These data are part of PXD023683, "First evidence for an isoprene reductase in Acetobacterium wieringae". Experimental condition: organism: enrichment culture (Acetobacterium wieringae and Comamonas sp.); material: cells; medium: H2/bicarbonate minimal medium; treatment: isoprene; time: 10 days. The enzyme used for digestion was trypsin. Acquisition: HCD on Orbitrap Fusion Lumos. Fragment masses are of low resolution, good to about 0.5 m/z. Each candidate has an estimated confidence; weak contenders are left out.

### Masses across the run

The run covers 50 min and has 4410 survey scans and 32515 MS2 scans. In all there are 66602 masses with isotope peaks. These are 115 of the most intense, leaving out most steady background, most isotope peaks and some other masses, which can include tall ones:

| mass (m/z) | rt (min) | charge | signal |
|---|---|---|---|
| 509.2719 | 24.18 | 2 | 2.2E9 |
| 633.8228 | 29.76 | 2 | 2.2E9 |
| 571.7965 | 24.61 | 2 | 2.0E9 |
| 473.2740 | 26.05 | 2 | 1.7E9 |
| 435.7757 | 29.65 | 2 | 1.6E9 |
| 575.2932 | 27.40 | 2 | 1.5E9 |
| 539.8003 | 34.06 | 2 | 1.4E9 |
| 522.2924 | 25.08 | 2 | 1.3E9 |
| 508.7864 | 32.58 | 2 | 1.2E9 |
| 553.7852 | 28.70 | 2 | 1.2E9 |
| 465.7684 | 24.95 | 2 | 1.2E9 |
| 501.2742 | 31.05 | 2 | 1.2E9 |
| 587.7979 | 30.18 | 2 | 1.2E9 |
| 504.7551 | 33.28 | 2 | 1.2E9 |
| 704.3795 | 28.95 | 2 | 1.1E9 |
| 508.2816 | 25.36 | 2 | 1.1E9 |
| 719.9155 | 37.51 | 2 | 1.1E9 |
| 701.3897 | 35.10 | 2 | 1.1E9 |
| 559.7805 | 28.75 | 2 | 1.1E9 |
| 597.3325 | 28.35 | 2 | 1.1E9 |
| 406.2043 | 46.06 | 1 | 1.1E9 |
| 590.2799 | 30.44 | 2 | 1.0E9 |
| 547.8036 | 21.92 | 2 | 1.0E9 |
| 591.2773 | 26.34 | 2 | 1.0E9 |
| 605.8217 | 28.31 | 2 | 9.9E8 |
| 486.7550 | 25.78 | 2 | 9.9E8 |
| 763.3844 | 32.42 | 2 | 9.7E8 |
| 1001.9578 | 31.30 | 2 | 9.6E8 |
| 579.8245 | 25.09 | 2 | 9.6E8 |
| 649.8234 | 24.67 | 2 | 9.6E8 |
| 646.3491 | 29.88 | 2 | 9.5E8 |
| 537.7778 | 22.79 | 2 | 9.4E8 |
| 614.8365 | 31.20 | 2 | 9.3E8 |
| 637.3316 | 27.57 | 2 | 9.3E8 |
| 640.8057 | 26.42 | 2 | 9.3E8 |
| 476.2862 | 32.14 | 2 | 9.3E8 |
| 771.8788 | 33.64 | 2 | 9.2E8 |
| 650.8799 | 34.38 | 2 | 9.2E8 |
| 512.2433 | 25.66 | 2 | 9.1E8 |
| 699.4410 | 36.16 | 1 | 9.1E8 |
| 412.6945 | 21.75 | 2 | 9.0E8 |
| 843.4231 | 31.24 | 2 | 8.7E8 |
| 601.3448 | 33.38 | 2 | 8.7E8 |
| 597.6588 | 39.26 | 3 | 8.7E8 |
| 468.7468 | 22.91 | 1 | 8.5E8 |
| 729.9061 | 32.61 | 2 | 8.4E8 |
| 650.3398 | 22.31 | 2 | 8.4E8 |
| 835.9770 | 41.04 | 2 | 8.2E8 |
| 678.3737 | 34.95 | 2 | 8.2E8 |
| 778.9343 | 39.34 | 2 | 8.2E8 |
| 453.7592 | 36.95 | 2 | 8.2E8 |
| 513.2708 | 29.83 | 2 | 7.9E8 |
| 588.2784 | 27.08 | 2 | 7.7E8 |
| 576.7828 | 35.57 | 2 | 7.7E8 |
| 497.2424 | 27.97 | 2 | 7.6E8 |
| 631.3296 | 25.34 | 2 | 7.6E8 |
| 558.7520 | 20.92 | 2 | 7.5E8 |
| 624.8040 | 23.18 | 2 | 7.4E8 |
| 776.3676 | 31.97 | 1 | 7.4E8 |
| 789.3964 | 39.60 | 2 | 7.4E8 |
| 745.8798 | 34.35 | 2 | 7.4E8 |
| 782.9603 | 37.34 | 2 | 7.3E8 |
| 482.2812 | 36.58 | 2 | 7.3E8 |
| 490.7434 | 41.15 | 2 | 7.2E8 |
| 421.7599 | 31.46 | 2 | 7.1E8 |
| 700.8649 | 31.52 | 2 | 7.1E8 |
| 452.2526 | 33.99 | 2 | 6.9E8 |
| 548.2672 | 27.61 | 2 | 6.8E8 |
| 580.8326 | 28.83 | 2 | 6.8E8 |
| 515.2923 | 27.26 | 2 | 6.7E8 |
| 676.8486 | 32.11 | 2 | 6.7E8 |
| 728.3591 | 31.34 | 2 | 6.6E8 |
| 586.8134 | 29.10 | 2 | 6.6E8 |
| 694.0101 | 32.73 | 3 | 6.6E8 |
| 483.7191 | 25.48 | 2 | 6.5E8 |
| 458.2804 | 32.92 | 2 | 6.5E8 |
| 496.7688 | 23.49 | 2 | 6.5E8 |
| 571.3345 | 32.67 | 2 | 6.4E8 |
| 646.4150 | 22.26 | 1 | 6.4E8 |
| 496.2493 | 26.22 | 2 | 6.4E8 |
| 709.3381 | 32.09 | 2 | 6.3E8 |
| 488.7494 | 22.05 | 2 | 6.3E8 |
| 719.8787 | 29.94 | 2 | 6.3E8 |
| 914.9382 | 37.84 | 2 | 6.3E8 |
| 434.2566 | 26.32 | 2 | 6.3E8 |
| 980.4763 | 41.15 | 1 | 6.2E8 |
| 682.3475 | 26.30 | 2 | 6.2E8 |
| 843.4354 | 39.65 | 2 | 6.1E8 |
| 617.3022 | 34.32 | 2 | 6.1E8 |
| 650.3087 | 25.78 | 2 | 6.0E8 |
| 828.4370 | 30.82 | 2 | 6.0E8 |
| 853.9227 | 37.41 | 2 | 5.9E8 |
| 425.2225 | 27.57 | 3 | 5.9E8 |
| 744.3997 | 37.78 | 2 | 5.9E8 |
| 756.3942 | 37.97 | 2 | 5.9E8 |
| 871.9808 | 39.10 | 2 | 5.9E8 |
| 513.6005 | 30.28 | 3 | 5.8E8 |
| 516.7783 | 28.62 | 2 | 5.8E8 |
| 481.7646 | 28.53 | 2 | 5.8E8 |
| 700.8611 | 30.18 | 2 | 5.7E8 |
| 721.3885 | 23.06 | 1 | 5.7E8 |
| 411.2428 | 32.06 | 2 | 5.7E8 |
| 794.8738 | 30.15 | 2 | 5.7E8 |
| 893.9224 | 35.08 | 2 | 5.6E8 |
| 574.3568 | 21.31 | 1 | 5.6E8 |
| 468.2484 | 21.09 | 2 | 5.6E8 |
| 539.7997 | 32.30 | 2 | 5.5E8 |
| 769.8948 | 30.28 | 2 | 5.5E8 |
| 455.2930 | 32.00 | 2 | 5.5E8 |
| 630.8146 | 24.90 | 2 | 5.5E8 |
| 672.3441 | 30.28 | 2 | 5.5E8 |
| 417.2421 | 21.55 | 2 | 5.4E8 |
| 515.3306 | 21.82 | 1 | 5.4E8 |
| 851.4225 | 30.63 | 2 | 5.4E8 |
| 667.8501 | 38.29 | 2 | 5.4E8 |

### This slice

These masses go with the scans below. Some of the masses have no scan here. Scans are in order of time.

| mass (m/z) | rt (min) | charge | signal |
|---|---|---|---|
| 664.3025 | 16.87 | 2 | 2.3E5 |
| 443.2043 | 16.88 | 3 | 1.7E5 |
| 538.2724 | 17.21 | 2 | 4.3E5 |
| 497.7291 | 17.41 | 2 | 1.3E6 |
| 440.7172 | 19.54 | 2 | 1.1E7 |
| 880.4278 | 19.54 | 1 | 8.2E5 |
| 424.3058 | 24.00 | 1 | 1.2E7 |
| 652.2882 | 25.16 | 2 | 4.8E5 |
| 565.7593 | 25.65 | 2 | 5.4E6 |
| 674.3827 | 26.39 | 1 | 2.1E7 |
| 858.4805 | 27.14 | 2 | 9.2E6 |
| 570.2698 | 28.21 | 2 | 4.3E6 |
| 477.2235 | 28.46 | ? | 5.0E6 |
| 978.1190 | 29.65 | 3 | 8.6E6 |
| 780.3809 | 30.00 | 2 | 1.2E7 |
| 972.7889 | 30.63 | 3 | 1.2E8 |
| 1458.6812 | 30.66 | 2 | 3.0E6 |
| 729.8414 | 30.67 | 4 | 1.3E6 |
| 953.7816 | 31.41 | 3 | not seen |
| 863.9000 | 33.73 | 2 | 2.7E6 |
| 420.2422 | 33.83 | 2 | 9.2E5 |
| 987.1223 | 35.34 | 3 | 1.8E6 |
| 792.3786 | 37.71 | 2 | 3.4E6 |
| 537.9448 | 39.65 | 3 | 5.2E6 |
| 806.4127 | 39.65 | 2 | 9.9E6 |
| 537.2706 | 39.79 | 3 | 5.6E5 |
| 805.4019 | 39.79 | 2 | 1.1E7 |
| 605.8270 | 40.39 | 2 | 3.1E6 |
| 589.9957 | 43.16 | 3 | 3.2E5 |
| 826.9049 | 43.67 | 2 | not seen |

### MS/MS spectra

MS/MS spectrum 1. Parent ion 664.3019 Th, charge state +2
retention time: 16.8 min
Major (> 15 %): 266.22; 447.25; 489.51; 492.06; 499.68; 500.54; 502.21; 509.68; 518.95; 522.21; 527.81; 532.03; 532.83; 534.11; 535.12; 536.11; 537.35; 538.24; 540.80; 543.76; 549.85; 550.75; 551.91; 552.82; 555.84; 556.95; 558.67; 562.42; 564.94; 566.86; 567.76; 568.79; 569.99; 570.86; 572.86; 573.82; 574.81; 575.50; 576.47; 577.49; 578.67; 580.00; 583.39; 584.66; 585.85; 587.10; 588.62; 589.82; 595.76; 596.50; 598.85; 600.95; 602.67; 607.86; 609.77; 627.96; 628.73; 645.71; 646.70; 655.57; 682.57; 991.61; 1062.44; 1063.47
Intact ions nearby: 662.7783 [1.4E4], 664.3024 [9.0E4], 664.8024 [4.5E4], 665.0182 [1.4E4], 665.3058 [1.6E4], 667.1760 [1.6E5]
Fragment matches:
| m/z | ion |
|---|---|
| 447.25 | y5 |
| 991.61 | y10 |
| 1062.44 | y11 |
| 532.03 | y11(2+) |
| 595.76 | y12(2+) |
| 266.22 | b2 |
| 562.42 | y6 or b5-18 |
| 655.57 | prec-18(2+) |
| 1063.47 | y11+i |
Call: HKAENGEN(deam)GTGGR, probable

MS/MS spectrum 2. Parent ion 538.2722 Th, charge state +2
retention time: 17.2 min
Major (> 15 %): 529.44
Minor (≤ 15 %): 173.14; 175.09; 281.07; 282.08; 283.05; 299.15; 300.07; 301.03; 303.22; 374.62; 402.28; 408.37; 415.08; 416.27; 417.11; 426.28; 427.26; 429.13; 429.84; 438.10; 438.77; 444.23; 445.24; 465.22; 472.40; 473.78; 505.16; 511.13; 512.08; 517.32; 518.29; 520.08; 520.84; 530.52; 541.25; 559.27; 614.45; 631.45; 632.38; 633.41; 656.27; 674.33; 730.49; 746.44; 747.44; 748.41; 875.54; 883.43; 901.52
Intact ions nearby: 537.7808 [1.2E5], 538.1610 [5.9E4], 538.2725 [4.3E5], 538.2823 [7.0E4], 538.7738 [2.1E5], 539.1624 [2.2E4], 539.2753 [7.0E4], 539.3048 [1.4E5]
Fragment matches:
| m/z | ion |
|---|---|
| 175.09 | y1 |
| 303.22 | y2 |
| 402.28 | y3 |
| 517.32 | y4 |
| 632.38 | y5 |
| 747.44 | y6 |
| 875.54 | y7 |
| 438.10 | y7(2+) |
| 473.78 | y8(2+) |
| 444.23 | b4 |
| 559.27 | b5 |
| 426.28 | b4-18 |
| 541.25 | b5-18 |
| 529.44 | prec-18(2+) |
| 518.29 | y4+i |
| 633.41 | y5+i |
| 748.41 | y6+i |
Call: EAKDN(deam)DVKR, confident

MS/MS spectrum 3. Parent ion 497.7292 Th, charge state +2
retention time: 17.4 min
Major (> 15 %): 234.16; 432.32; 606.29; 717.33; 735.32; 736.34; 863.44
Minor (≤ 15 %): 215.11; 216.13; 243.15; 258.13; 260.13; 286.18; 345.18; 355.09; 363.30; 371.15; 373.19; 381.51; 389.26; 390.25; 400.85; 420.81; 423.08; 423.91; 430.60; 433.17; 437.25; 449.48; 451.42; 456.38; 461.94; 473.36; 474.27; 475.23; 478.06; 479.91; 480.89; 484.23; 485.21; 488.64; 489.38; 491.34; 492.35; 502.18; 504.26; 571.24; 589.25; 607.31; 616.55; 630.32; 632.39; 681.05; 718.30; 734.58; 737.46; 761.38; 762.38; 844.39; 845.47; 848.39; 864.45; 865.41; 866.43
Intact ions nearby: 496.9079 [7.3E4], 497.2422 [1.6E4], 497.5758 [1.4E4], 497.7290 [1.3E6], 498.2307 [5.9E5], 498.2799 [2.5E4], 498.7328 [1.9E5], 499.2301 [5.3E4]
Fragment matches:
| m/z | ion |
|---|---|
| 234.16 | y2 |
| 363.30 | y3 |
| 491.34 | y4 |
| 606.29 | y5 |
| 735.32 | y6 |
| 863.44 | y7 |
| 432.32 | y7(2+) |
| 260.13 | b2 |
| 389.26 | b3 |
| 504.26 | b4 |
| 632.39 | b5 |
| 761.38 | b6 |
| 848.39 | b7 |
| 345.18 | y3-18 |
| 473.36 | y4-18 |
| 474.27 | y4-17 |
| 589.25 | y5-17 |
| 717.33 | y6-18 |
| 845.47 | y7-18 |
| 243.15 | b2-17 |
| 371.15 | b3-18 |
| 390.25 | b3+i |
| 475.23 | y4-17+i |
| 492.35 | y4+i |
| 607.31 | y5+i |
| 736.34 | y6+i |
| 762.38 | b6+i |
| 864.45 | y7+i |
Call: MKEDQESK, confident

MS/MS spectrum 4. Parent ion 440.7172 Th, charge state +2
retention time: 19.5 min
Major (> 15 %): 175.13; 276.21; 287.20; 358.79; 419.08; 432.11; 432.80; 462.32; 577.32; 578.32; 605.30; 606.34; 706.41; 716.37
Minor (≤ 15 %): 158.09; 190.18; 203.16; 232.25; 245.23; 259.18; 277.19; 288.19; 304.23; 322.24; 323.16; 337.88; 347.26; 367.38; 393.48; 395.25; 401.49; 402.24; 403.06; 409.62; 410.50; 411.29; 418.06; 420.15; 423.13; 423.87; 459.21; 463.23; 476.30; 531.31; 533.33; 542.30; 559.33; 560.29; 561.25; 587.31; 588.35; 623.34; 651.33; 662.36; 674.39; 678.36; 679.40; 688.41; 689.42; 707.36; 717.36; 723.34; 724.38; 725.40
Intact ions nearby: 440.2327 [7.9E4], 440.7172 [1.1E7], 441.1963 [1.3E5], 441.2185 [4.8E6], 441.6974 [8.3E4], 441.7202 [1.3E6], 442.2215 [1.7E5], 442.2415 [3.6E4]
Fragment matches:
| m/z | ion |
|---|---|
| 175.13 | y1 |
| 462.32 | y4 |
| 577.32 | y5 |
| 304.23 | b2 |
| 419.08 | b3 |
| 476.30 | b4 |
| 605.30 | b5 |
| 706.41 | b6 |
| 158.09 | y1-17 |
| 259.18 | y2-17 |
| 559.33 | y5-18 |
| 560.29 | y5-17 |
| 716.37 | y6-17 |
| 287.20 | b2-17 |
| 402.24 | b3-17 |
| 459.21 | b4-17 |
| 587.31 | b5-18 |
| 688.41 | b6-18 |
| 678.36 | a6 |
| 276.21 | y2 or a2 |
| 432.11 | prec-18(2+) |
| 420.15 | b3+i |
| 463.23 | y4+i |
| 561.25 | y5-17+i |
| 578.32 | y5+i |
| 606.34 | b5+i |
| 707.36 | b6+i |
| 717.36 | y6-17+i |
Call: FRDGETR, confident

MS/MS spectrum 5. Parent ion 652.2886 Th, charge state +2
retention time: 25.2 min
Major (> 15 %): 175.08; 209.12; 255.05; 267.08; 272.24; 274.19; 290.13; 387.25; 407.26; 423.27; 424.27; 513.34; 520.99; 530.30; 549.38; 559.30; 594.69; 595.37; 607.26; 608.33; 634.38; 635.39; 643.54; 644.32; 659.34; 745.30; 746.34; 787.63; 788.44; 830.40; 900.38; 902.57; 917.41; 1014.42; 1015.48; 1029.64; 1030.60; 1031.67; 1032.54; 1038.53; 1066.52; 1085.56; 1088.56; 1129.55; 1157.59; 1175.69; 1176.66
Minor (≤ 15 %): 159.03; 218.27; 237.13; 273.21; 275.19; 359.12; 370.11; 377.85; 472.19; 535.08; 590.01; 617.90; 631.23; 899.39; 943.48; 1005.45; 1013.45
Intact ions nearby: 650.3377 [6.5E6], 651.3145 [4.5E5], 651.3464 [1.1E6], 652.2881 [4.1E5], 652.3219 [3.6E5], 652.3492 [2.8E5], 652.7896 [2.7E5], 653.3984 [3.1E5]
Fragment matches: -
Call: no confident match

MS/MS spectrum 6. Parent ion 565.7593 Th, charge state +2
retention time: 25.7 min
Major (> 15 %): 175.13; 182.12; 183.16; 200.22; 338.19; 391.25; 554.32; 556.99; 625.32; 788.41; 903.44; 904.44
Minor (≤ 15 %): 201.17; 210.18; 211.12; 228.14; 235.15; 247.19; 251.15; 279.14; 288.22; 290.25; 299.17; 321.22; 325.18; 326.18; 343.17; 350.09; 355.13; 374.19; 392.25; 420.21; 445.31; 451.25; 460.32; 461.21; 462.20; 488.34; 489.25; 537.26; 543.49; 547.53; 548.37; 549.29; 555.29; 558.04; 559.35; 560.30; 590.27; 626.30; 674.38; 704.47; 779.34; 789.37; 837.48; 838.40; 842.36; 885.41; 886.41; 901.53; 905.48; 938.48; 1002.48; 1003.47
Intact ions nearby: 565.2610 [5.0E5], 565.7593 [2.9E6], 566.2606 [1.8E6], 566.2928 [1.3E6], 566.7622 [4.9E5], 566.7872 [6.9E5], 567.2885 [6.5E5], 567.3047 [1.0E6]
Fragment matches:
| m/z | ion |
|---|---|
| 175.13 | y1 |
| 290.25 | y2 |
| 391.25 | y3 |
| 554.32 | y4 |
| 625.32 | y5 |
| 788.41 | y6 |
| 903.44 | y7 |
| 1002.48 | y8 |
| 228.14 | b2 |
| 343.17 | b3 |
| 374.19 | y3-17 |
| 537.26 | y4-17 |
| 885.41 | y7-18 |
| 886.41 | y7-17 |
| 210.18 | b2-18 |
| 325.18 | b3-18 |
| 326.18 | b3-17 |
| 488.34 | b4-18 |
| 489.25 | b4-17 |
| 559.35 | b5-18 |
| 938.48 | b8-18 |
| 200.22 | a2 |
| 549.29 | a5 |
| 556.99 | prec-18(2+) |
| 392.25 | y3+i |
| 555.29 | y4+i |
| 626.30 | y5+i |
| 789.37 | y6+i |
| 904.44 | y7+i |
| 1003.47 | y8+i |
Call: QVDYAYTDR, confident

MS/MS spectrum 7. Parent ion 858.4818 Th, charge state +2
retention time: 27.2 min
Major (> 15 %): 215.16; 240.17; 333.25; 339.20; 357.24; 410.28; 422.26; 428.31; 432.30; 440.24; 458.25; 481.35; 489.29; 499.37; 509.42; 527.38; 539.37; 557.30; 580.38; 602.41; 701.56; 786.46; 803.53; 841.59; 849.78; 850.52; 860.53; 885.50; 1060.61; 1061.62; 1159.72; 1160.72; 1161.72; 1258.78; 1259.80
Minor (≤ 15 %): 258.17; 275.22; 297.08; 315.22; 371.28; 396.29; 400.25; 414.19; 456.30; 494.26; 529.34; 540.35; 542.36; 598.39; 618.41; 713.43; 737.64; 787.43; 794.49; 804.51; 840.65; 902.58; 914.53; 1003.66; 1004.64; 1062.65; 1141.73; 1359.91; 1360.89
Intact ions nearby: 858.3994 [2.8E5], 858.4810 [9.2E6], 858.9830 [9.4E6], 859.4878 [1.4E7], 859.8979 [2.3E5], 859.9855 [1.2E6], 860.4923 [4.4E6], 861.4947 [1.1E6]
Fragment matches:
| m/z | ion |
|---|---|
| 275.22 | y2 |
| 618.41 | y5 |
| 803.53 | y7 |
| 902.58 | y8 |
| 1003.66 | y9 |
| 1060.61 | y10 |
| 1159.72 | y11 |
| 580.38 | y11(2+) |
| 1258.78 | y12 |
| 1359.91 | y13 |
| 737.64 | y14(2+) |
| 357.24 | b3 |
| 458.25 | b4 |
| 557.30 | b5 |
| 713.43 | b7 |
| 1141.73 | y11-18 |
| 339.20 | b3-18 |
| 440.24 | b4-18 |
| 539.37 | b5-18 |
| 215.16 | a2 |
| 529.34 | a5 |
| 786.46 | y7-17 or a8 |
| 885.50 | y8-17 or a9 |
| 849.78 | prec-18(2+) |
| 804.51 | y7+i |
| 1004.64 | y9+i |
| 1061.62 | y10+i |
| 1160.72 | y11+i |
| 1259.80 | y12+i |
| 1360.89 | y13+i |
Call: ELNTVVGTVGKDEVKK, confident

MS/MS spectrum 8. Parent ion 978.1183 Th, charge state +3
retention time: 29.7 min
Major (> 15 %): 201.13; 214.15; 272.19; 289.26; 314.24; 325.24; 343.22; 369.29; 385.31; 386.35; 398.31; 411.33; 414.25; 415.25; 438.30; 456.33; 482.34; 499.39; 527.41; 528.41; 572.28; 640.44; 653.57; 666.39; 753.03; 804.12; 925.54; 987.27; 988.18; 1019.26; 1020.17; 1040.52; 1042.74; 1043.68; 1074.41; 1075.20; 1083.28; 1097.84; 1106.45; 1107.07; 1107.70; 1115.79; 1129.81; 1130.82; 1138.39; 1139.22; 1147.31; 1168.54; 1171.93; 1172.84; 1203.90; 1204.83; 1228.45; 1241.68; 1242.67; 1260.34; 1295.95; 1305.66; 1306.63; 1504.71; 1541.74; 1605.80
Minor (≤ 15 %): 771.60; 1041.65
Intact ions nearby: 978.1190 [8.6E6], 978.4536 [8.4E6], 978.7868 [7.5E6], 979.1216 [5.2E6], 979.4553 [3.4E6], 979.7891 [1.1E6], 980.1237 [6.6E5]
Fragment matches:
| m/z | ion |
|---|---|
| 289.26 | y3 |
| 666.39 | y6 |
| 369.29 | y7(2+) |
| 925.54 | y9 |
| 1040.52 | y10 |
| 1168.54 | y11 |
| 1305.66 | y12 |
| 653.57 | y12(2+) |
| 1504.71 | y14 |
| 753.03 | y14(2+) |
| 1605.80 | y15 |
| 1019.26 | y19(2+) |
| 1083.28 | y20(2+) |
| 1147.31 | y21(2+) |
| 1203.90 | y22(2+) |
| 1260.34 | y23(2+) |
| 1295.95 | y24(2+) |
| 214.15 | b3 |
| 343.22 | b4 |
| 414.25 | b5 |
| 527.41 | b6 |
| 640.44 | b7 |
| 1228.45 | b12 |
| 325.24 | b4-18 |
| 415.25 | b5+i |
| 528.41 | b6+i |
| 1041.65 | y10+i |
| 1306.63 | y12+i |
Call: AAAEALIQQGC(cam)DVTAQHQDSTATM(ox)EAAK, confident

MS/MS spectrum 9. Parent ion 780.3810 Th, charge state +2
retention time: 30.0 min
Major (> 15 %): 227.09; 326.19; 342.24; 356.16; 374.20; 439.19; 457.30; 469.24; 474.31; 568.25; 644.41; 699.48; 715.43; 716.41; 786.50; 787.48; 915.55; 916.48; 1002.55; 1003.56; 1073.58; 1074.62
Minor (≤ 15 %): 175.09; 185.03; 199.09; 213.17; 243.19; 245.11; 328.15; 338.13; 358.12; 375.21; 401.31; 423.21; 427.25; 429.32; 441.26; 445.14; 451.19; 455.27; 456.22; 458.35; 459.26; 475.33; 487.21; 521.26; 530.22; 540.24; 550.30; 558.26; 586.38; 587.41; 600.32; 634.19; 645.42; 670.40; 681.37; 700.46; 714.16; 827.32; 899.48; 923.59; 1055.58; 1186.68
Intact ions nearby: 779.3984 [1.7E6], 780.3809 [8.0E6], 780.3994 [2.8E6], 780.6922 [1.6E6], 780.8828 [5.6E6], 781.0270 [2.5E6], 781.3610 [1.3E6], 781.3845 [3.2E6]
Fragment matches:
| m/z | ion |
|---|---|
| 175.09 | y1 |
| 474.31 | y4 |
| 587.41 | y5 |
| 644.41 | y6 |
| 715.43 | y7 |
| 786.50 | y8 |
| 915.55 | y9 |
| 1002.55 | y10 |
| 1073.58 | y11 |
| 1186.68 | y12 |
| 245.11 | b2 |
| 374.20 | b3 |
| 487.21 | b4 |
| 558.26 | b5 |
| 457.30 | y4-17 |
| 1055.58 | y11-18 |
| 227.09 | b2-18 |
| 356.16 | b3-18 |
| 469.24 | b4-18 |
| 540.24 | b5-18 |
| 827.32 | b8-18 |
| 530.22 | a5 |
| 375.21 | b3+i |
| 475.33 | y4+i |
| 716.41 | y7+i |
| 787.48 | y8+i |
| 1003.56 | y10+i |
| 1074.62 | y11+i |
Call: EDEIASEAAGIPTTR, confident

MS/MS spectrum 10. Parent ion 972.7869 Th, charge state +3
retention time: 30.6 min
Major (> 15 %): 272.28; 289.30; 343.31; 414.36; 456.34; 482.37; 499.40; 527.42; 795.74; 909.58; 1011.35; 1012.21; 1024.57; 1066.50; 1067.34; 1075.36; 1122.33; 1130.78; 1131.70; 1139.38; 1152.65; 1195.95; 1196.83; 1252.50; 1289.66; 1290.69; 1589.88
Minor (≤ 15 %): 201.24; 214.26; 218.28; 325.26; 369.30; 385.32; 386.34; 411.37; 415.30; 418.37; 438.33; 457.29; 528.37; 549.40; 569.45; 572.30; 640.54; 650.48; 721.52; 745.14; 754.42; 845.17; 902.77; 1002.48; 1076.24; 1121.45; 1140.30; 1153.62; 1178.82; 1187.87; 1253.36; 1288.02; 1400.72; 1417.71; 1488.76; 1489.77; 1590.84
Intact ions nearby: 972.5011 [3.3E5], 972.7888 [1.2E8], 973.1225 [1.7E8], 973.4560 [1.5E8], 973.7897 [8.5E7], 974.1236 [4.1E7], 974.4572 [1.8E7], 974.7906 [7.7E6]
Compared with scan 8, this peptide measures about 15.99 Da lighter. The peaks in common include scan 8's b3, b4, b5, b6, b7 and y3. Moved by the same mass: that scan's y6 to 650.48, y9 to 909.58, y10 to 1024.57, y11 to 1152.65, y12 to 1289.66.
Fragment matches:
| m/z | ion |
|---|---|
| 218.28 | y2 |
| 289.30 | y3 |
| 418.37 | y4 |
| 549.40 | y5 |
| 650.48 | y6 |
| 721.52 | y7 |
| 909.58 | y9 |
| 1024.57 | y10 |
| 1152.65 | y11 |
| 1289.66 | y12 |
| 1417.71 | y13 |
| 1488.76 | y14 |
| 745.14 | y14(2+) |
| 1589.88 | y15 |
| 795.74 | y15(2+) |
| 845.17 | y16(2+) |
| 902.77 | y17(2+) |
| 1011.35 | y19(2+) |
| 1075.36 | y20(2+) |
| 1139.38 | y21(2+) |
| 1195.95 | y22(2+) |
| 1252.50 | y23(2+) |
| 1288.02 | y24(2+) |
| 214.26 | b3 |
| 343.31 | b4 |
| 414.36 | b5 |
| 527.42 | b6 |
| 640.54 | b7 |
| 201.24 | y2-17 |
| 272.28 | y3-17 |
| 1400.72 | y13-17 |
| 325.26 | b4-18 |
| 386.34 | a5 |
| 499.40 | a6 |
| 415.30 | b5+i |
| 528.37 | b6+i |
| 1153.62 | y11+i |
| 1290.69 | y12+i |
| 1489.77 | y14+i |
| 1590.84 | y15+i |
Call: AAAEALIQQGC(cam)DVTAQHQDSTATMEAAK, confident

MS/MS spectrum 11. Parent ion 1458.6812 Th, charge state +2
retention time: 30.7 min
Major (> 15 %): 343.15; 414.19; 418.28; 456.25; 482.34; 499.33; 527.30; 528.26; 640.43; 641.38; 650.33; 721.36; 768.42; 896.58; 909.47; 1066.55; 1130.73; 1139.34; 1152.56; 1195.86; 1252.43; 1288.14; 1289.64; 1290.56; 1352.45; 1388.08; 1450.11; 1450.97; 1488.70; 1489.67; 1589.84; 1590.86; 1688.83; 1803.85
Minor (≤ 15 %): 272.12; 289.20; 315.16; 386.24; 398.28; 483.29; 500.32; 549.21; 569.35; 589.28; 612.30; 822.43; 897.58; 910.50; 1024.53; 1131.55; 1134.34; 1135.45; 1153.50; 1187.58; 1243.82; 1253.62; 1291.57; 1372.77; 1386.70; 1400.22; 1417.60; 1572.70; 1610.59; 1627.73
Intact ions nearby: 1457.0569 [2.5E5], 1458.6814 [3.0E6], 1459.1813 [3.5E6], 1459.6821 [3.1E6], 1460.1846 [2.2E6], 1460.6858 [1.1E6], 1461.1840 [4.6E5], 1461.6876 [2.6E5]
The same neutral mass as scan 10, at another charge and at about the same time. The peaks in common include that scan's y9, y10, y11, y12, y13, y14, y15 and y22(2+).
Fragment matches:
| m/z | ion |
|---|---|
| 289.20 | y3 |
| 418.28 | y4 |
| 549.21 | y5 |
| 650.33 | y6 |
| 721.36 | y7 |
| 822.43 | y8 |
| 909.47 | y9 |
| 1024.53 | y10 |
| 1152.56 | y11 |
| 1289.64 | y12 |
| 1417.60 | y13 |
| 1488.70 | y14 |
| 1589.84 | y15 |
| 1688.83 | y16 |
| 1803.85 | y17 |
| 1195.86 | y22(2+) |
| 1352.45 | y25(2+) |
| 343.15 | b4 |
| 414.19 | b5 |
| 527.30 | b6 |
| 640.43 | b7 |
| 768.42 | b8 |
| 896.58 | b9 |
| 1627.73 | b16 |
| 272.12 | y3-17 |
| 1135.45 | y11-17 |
| 1572.70 | y15-17 |
| 315.16 | a4 |
| 386.24 | a5 |
| 499.33 | a6 |
| 1450.11 | prec-18(2+) |
| 528.26 | b6+i |
| 641.38 | b7+i |
| 897.58 | b9+i |
| 910.50 | y9+i |
| 1153.50 | y11+i |
| 1290.56 | y12+i |
| 1489.67 | y14+i |
| 1590.86 | y15+i |
Call: AAAEALIQQGC(cam)DVTAQHQDSTATMEAAK, confident

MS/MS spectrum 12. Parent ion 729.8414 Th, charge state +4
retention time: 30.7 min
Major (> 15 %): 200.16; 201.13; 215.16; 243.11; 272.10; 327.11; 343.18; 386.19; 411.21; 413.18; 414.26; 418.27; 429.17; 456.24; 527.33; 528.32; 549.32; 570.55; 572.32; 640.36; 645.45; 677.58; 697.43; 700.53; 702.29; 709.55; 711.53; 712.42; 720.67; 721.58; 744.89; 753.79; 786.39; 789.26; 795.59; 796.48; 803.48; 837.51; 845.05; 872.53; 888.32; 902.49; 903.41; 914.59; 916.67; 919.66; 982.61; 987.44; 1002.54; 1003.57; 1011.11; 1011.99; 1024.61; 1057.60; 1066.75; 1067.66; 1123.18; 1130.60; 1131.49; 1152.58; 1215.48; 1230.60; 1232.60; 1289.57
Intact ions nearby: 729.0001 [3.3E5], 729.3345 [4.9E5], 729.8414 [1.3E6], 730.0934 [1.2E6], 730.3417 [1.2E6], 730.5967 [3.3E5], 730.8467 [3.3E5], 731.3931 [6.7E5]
The same neutral mass as scan 10, in a different charge state and at about the same time. The peaks in common include that scan's y10, y11, y12, y14(2+), y15(2+), y16(2+), y17(2+) and y19(2+).
Fragment matches:
| m/z | ion |
|---|---|
| 418.27 | y4 |
| 549.32 | y5 |
| 1024.61 | y10 |
| 1152.58 | y11 |
| 1289.57 | y12 |
| 645.45 | y12(2+) |
| 709.55 | y13(2+) |
| 744.89 | y14(2+) |
| 795.59 | y15(2+) |
| 845.05 | y16(2+) |
| 902.49 | y17(2+) |
| 982.61 | y18(2+) |
| 1011.11 | y19(2+) |
| 343.18 | b4 |
| 414.26 | b5 |
| 527.33 | b6 |
| 640.36 | b7 |
| 200.16 | y2-18 |
Call: AAAEALIQQGC(cam)DVTAQHQDSTATMEAAK, confident

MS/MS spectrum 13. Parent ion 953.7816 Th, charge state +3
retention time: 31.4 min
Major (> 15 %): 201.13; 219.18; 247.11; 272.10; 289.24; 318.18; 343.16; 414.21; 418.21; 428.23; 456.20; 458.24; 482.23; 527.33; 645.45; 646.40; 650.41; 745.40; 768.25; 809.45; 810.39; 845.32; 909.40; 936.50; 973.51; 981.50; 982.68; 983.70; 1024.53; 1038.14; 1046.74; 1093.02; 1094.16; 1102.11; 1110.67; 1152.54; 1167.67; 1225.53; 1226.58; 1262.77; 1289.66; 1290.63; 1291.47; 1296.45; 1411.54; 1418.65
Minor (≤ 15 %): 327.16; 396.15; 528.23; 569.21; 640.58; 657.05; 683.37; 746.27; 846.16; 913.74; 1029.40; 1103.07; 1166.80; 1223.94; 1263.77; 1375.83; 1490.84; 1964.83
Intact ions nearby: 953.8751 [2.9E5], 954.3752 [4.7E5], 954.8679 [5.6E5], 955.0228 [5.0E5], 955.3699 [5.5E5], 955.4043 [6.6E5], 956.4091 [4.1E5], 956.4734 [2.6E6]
Against scan 12, the neutral mass is about 57.01 Da lighter. The peaks in common include scan 12's b4, b5, b6, y4, y10, y11, y12 and y12(2+). Moved by the same mass, divided by the ion's charge: scan 12's y19(2+) to 982.68.
Fragment matches:
| m/z | ion |
|---|---|
| 289.24 | y3 |
| 418.21 | y4 |
| 650.41 | y6 |
| 909.40 | y9 |
| 1024.53 | y10 |
| 1152.54 | y11 |
| 1289.66 | y12 |
| 645.45 | y12(2+) |
| 982.68 | y19(2+) |
| 1046.74 | y20(2+) |
| 1110.67 | y21(2+) |
| 1223.94 | y23(2+) |
| 343.16 | b4 |
| 414.21 | b5 |
| 527.33 | b6 |
| 201.13 | y2-17 |
| 272.10 | y3-17 |
| 973.51 | y19-18(2+) |
| 396.15 | b5-18 |
| 936.50 | b10-17 |
| 845.32 | y16(2+) or b17-18(2+) |
| 528.23 | b6+i |
| 1290.63 | y12+i |
Call: AAAEALIQQGCDVTAQHQDSTATMEAAK, confident

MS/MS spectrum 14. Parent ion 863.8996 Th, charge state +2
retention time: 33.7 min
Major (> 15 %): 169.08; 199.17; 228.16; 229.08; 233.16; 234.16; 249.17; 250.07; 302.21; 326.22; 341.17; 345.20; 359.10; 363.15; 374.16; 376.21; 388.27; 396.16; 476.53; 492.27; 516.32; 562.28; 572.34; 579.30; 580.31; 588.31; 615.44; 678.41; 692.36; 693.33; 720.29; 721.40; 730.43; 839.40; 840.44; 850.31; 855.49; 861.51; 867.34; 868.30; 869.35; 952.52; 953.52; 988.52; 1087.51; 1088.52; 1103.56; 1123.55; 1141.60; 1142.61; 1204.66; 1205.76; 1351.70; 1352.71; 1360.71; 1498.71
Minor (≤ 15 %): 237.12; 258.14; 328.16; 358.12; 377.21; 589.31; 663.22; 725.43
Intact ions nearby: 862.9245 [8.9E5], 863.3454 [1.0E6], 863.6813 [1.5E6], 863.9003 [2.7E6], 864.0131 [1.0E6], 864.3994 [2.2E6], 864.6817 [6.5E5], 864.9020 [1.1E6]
Fragment matches:
| m/z | ion |
|---|---|
| 388.27 | y3 |
| 516.32 | y4 |
| 615.44 | y5 |
| 730.43 | y6 |
| 988.52 | y8 |
| 1103.56 | y9 |
| 1204.66 | y10 |
| 1351.70 | y11 |
| 1498.71 | y12 |
| 229.08 | b2 |
| 376.21 | b3 |
| 258.14 | y2-17 |
| 358.12 | b3-18 |
| 359.10 | b3-17 |
| 850.31 | b7-18 |
| 377.21 | b3+i |
| 1205.76 | y10+i |
| 1352.71 | y11+i |
Call: NNFFTDEEDVQLQK, confident

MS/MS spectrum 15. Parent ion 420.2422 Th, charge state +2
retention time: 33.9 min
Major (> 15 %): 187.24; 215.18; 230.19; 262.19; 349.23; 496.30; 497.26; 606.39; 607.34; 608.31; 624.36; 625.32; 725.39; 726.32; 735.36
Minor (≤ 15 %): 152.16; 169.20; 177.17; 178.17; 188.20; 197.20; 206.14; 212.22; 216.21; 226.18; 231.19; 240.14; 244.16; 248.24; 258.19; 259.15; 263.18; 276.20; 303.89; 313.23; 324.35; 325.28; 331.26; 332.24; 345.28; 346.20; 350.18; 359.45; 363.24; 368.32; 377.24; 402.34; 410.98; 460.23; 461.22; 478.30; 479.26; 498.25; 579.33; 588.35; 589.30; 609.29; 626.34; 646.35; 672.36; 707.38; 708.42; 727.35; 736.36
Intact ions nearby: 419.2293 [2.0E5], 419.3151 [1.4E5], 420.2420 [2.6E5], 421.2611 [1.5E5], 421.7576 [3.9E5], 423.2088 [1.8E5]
Fragment matches: -
Call: unassigned

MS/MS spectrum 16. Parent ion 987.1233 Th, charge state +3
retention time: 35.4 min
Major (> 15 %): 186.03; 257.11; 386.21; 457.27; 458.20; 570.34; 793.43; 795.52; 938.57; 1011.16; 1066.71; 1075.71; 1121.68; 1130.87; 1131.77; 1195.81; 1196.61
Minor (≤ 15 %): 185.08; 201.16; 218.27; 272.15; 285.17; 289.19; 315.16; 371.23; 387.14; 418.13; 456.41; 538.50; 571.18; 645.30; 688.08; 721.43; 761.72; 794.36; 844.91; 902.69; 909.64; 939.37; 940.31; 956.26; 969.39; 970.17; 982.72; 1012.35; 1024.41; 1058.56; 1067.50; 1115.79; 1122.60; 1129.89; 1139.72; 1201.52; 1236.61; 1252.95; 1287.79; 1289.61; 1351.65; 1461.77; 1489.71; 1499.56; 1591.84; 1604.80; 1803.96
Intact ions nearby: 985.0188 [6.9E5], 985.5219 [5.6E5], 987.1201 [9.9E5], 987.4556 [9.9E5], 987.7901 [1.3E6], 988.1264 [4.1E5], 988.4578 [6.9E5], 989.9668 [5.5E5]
Relative to scan 11, the neutral mass is about 43.00 Da heavier. Shared peaks include that scan's y3, y4, y7, y9, y10, y12, y17 and y22(2+). Moved by the same mass: that scan's b4 to 386.21, b5 to 457.27, b6 to 570.34.
Fragment matches:
| m/z | ion |
|---|---|
| 218.27 | y2 |
| 289.19 | y3 |
| 418.13 | y4 |
| 721.43 | y7 |
| 909.64 | y9 |
| 1024.41 | y10 |
| 1289.61 | y12 |
| 645.30 | y12(2+) |
| 795.52 | y15(2+) |
| 844.91 | y16(2+) |
| 1803.96 | y17 |
| 902.69 | y17(2+) |
| 982.72 | y18(2+) |
| 1011.16 | y19(2+) |
| 1195.81 | y22(2+) |
| 1287.79 | y24(2+) |
| 186.03 | b2 |
| 257.11 | b3 |
| 386.21 | b4 |
| 457.27 | b5 |
| 570.34 | b6 |
| 201.16 | y2-17 |
| 272.15 | y3-17 |
| 793.43 | b8-18 |
| 387.14 | b4+i |
| 458.20 | b5+i |
| 571.18 | b6+i |
| 794.36 | b8-18+i |
Call: (carb)-AAAEALIQQGC(cam)DVTAQHQDSTATMEAAK, probable

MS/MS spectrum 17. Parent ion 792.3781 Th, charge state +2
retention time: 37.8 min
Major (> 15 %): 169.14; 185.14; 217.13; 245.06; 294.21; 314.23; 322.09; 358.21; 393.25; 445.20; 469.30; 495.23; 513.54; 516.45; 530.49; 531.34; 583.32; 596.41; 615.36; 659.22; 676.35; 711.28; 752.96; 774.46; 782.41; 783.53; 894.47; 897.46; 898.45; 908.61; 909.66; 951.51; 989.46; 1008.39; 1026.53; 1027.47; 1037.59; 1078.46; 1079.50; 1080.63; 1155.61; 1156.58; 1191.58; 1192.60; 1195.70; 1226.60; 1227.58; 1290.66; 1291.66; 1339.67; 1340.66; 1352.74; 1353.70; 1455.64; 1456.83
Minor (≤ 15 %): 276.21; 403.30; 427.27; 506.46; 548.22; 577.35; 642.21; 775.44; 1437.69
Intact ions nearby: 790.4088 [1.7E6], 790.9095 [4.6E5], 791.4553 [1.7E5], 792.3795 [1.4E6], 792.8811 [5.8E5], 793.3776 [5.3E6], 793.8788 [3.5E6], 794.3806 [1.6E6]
Fragment matches:
| m/z | ion |
|---|---|
| 322.09 | y2 |
| 469.30 | y3 |
| 583.32 | y4 |
| 711.28 | y5 |
| 782.41 | y6 |
| 897.46 | y7 |
| 1026.53 | y8 |
| 1155.61 | y9 |
| 1226.60 | y10 |
| 1339.67 | y11 |
| 245.06 | b2 |
| 358.21 | b3 |
| 1008.39 | y8-18 |
| 217.13 | a2 |
| 898.45 | y7+i |
| 1027.47 | y8+i |
| 1156.58 | y9+i |
| 1227.58 | y10+i |
| 1340.66 | y11+i |
Call: IMLAEEDAQNFFR, confident

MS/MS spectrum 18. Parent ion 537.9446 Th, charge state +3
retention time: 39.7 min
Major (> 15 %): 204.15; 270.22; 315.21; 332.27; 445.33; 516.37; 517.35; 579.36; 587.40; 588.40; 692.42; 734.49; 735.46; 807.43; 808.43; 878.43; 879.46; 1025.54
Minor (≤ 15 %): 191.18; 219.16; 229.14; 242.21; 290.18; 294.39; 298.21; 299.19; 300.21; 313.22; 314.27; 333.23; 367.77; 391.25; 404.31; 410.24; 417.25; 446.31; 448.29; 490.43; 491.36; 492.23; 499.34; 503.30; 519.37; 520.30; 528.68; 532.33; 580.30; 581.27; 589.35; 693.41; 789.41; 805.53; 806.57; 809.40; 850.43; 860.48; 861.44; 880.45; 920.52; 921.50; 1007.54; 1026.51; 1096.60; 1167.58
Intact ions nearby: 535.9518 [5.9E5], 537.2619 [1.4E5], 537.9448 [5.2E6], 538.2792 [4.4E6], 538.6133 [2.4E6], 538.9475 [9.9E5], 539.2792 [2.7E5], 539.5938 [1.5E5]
Fragment matches:
| m/z | ion |
|---|---|
| 204.15 | y2 |
| 332.27 | y3 |
| 445.33 | y4 |
| 516.37 | y5 |
| 587.40 | y6 |
| 294.39 | y6(2+) |
| 734.49 | y7 |
| 367.77 | y7(2+) |
| 805.53 | y8 |
| 920.52 | y9 |
| 391.25 | b3 |
| 448.29 | b4 |
| 579.36 | b5 |
| 290.18 | b5(2+) |
| 692.42 | b6 |
| 807.43 | b7 |
| 404.31 | b7(2+) |
| 878.43 | b8 |
| 1025.54 | b9 |
| 1096.60 | b10 |
| 1167.58 | b11 |
| 314.27 | y3-18 |
| 315.21 | y3-17 |
| 499.34 | y5-17 |
| 789.41 | b7-18 |
| 860.48 | b8-18 |
| 1007.54 | b9-18 |
| 446.31 | y4+i |
| 580.30 | b5+i |
| 588.40 | y6+i |
| 693.41 | b6+i |
| 735.46 | y7+i |
| 806.57 | y8+i |
| 808.43 | b7+i |
| 879.46 | b8+i |
| 921.50 | y9+i |
| 1026.51 | b9+i |
Call: KFDGMLDAFAALQGK, confident

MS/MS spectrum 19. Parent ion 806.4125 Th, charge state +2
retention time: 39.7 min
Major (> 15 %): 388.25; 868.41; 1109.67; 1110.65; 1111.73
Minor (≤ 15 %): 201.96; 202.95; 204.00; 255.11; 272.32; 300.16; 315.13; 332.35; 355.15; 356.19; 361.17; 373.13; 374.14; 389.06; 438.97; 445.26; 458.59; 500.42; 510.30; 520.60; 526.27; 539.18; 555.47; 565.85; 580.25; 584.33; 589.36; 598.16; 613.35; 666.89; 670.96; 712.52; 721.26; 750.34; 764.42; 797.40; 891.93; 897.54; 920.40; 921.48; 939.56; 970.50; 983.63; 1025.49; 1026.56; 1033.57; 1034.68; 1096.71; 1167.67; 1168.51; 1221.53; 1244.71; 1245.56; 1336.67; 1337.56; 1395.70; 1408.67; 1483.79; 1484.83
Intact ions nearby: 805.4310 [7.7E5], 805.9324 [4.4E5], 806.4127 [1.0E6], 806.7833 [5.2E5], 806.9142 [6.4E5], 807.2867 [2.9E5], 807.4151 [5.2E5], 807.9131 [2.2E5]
The same neutral mass as scan 18, at another charge and at about the same time. The peaks in common include that scan's b9, b10, b11, y2, y3, y4 and y9.
Fragment matches:
| m/z | ion |
|---|---|
| 204.00 | y2 |
| 332.35 | y3 |
| 445.26 | y4 |
| 920.40 | y9 |
| 1033.57 | y10 |
| 1221.53 | y12 |
| 1336.67 | y13 |
| 1483.79 | y14 |
| 1025.49 | b9 |
| 1096.71 | b10 |
| 1167.67 | b11 |
| 584.33 | b11(2+) |
| 1408.67 | b13 |
| 315.13 | y3-17 |
| 373.13 | b3-18 |
| 374.14 | b3-17 |
| 797.40 | prec-18(2+) |
| 921.48 | y9+i |
| 1026.56 | b9+i |
| 1034.68 | y10+i |
| 1168.51 | b11+i |
| 1337.56 | y13+i |
| 1484.83 | y14+i |
Call: KFDGMLDAFAALQGK, confident

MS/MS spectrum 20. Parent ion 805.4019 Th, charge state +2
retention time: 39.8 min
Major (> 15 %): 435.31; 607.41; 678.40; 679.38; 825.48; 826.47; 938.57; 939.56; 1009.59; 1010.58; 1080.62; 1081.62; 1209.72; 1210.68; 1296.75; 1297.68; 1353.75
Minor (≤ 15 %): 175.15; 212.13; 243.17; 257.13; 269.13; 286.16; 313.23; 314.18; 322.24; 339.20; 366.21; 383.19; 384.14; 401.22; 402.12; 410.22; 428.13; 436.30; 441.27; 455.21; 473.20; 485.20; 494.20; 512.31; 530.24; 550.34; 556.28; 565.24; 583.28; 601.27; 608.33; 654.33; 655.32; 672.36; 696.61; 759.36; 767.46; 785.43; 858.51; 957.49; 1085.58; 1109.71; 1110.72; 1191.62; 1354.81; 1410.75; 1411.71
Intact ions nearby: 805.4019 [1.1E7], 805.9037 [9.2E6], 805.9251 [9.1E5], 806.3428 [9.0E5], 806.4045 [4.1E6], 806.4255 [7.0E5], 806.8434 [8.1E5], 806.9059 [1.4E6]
Fragment matches:
| m/z | ion |
|---|---|
| 175.15 | y1 |
| 322.24 | y2 |
| 435.31 | y3 |
| 550.34 | y4 |
| 607.41 | y5 |
| 678.40 | y6 |
| 825.48 | y7 |
| 938.57 | y8 |
| 1009.59 | y9 |
| 1080.62 | y10 |
| 1209.72 | y11 |
| 1296.75 | y12 |
| 1353.75 | y13 |
| 1410.75 | y14 |
| 257.13 | b4 |
| 314.18 | b5 |
| 401.22 | b6 |
| 530.24 | b7 |
| 601.27 | b8 |
| 672.36 | b9 |
| 785.43 | b10 |
| 1191.62 | y11-18 |
| 383.19 | b6-18 |
| 512.31 | b7-18 |
| 583.28 | b8-18 |
| 654.33 | b9-18 |
| 767.46 | b10-18 |
| 286.16 | a5 |
| 436.30 | y3+i |
| 608.33 | y5+i |
| 679.38 | y6+i |
| 826.47 | y7+i |
| 939.56 | y8+i |
| 1010.58 | y9+i |
| 1081.62 | y10+i |
| 1210.68 | y11+i |
| 1297.68 | y12+i |
| 1354.81 | y13+i |
| 1411.71 | y14+i |
Call: AGAGGSEAALFAGDLFR, confident

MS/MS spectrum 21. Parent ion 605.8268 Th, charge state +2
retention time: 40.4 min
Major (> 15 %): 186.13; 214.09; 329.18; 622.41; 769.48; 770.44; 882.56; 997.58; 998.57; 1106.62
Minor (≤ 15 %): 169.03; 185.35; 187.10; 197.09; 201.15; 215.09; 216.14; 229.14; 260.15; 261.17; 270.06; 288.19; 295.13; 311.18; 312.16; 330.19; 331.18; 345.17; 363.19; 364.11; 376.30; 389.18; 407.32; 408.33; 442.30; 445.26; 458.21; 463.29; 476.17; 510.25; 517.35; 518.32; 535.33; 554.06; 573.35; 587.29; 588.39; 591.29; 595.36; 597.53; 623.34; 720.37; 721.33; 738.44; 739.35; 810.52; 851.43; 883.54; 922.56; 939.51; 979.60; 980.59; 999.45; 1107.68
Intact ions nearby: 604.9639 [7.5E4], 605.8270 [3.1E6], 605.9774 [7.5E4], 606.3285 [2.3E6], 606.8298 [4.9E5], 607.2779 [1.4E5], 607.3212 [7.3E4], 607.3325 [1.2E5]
Fragment matches:
| m/z | ion |
|---|---|
| 260.15 | y2 |
| 407.32 | y3 |
| 535.33 | y4 |
| 622.41 | y5 |
| 769.48 | y6 |
| 882.56 | y7 |
| 997.58 | y8 |
| 214.09 | b2 |
| 329.18 | b3 |
| 442.30 | b4 |
| 517.35 | y4-18 |
| 518.32 | y4-17 |
| 979.60 | y8-18 |
| 980.59 | y8-17 |
| 197.09 | b2-17 |
| 311.18 | b3-18 |
| 312.16 | b3-17 |
| 186.13 | a2 |
| 408.33 | y3+i |
| 623.34 | y5+i |
| 770.44 | y6+i |
| 883.54 | y7+i |
| 998.57 | y8+i |
Call: NVDIFSQFIK, confident

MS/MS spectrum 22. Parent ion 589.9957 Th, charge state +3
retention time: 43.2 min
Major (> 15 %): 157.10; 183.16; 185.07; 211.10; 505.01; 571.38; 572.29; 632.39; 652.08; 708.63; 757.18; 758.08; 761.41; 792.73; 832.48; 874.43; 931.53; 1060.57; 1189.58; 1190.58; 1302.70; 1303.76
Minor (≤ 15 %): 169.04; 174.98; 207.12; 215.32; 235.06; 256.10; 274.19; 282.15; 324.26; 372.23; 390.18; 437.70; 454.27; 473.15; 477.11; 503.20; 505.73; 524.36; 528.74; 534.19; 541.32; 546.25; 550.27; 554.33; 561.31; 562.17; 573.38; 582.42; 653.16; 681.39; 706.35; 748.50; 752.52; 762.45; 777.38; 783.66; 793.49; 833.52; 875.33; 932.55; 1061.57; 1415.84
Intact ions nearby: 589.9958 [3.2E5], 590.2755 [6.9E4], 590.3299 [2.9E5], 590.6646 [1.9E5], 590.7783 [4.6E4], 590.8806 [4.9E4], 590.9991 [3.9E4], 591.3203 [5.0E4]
Fragment matches:
| m/z | ion |
|---|---|
| 390.18 | y3 |
| 503.20 | y4 |
| 632.39 | y5 |
| 761.41 | y6 |
| 832.48 | y7 |
| 931.53 | y8 |
| 1060.57 | y9 |
| 1189.58 | y10 |
| 1302.70 | y11 |
| 652.08 | y11(2+) |
| 1415.84 | y12 |
| 708.63 | y12(2+) |
| 757.18 | y13(2+) |
| 792.73 | y14(2+) |
| 528.74 | y14(3+) |
| 185.07 | b2 |
| 256.10 | b3 |
| 372.23 | y3-18 |
| 783.66 | y14-18(2+) |
| 561.31 | b6-18 |
| 157.10 | a2 |
| 762.45 | y6+i |
| 833.52 | y7+i |
| 932.55 | y8+i |
| 1061.57 | y9+i |
| 1190.58 | y10+i |
| 1303.76 | y11+i |
Call: ALAPILEEVAEELKDK, confident

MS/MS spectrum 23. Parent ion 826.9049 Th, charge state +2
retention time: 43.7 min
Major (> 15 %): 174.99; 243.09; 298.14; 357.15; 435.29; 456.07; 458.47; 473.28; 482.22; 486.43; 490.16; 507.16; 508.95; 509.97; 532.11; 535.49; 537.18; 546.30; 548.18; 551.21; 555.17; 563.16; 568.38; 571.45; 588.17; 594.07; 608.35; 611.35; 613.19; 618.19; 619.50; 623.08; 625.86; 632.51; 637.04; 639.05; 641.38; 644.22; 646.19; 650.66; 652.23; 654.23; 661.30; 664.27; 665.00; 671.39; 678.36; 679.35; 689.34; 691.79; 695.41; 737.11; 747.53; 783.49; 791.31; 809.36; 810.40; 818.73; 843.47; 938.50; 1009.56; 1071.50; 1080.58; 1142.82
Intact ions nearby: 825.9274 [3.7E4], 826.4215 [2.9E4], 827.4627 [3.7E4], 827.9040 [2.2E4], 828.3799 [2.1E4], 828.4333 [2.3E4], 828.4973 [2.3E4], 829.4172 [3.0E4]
Compared with scan 20, this peptide measures about 43.01 Da heavier. Recurring here: scan 20's y1, y3, y6, y8, y9 and y10. Moved by the same mass: scan 20's b5 to 357.15, b8 to 644.22.
Fragment matches:
| m/z | ion |
|---|---|
| 174.99 | y1 |
| 435.29 | y3 |
| 678.36 | y6 |
| 938.50 | y8 |
| 1009.56 | y9 |
| 1080.58 | y10 |
| 243.09 | b3 |
| 357.15 | b5 |
| 644.22 | b8 |
| 555.17 | b7-18 |
Call: (carb)-AGAGGSEAALFAGDLFR, probable

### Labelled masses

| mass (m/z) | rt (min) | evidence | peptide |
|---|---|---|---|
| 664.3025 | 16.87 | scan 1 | HKAENGEN(deam)GTGGR |
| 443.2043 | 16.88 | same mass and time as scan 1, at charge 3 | HKAENGEN(deam)GTGGR |
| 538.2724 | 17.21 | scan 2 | EAKDN(deam)DVKR |
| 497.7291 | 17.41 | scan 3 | MKEDQESK |
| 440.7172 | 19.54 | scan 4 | FRDGETR |
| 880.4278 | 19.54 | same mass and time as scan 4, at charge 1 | FRDGETR |
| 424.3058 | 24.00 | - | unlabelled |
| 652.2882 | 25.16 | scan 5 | unlabelled |
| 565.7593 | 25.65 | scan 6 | QVDYAYTDR |
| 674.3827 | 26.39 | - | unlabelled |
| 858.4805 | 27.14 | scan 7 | ELNTVVGTVGKDEVKK |
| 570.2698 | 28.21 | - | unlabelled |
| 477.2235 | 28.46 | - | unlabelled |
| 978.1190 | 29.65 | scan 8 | AAAEALIQQGC(cam)DVTAQHQDSTATM(ox)EAAK |
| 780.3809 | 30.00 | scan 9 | EDEIASEAAGIPTTR |
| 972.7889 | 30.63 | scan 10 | AAAEALIQQGC(cam)DVTAQHQDSTATMEAAK |
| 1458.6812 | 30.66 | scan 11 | AAAEALIQQGC(cam)DVTAQHQDSTATMEAAK |
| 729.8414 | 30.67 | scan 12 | AAAEALIQQGC(cam)DVTAQHQDSTATMEAAK |
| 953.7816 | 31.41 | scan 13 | AAAEALIQQGCDVTAQHQDSTATMEAAK |
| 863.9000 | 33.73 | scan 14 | NNFFTDEEDVQLQK |
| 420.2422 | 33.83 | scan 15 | unlabelled |
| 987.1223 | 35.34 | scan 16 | (carb)-AAAEALIQQGC(cam)DVTAQHQDSTATMEAAK |
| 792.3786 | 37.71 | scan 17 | IMLAEEDAQNFFR |
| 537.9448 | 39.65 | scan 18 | KFDGMLDAFAALQGK |
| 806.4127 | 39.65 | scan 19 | KFDGMLDAFAALQGK |
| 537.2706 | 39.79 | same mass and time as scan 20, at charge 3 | AGAGGSEAALFAGDLFR |
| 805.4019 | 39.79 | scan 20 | AGAGGSEAALFAGDLFR |
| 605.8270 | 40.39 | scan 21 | NVDIFSQFIK |
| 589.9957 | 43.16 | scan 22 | ALAPILEEVAEELKDK |
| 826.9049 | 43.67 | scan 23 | (carb)-AGAGGSEAALFAGDLFR |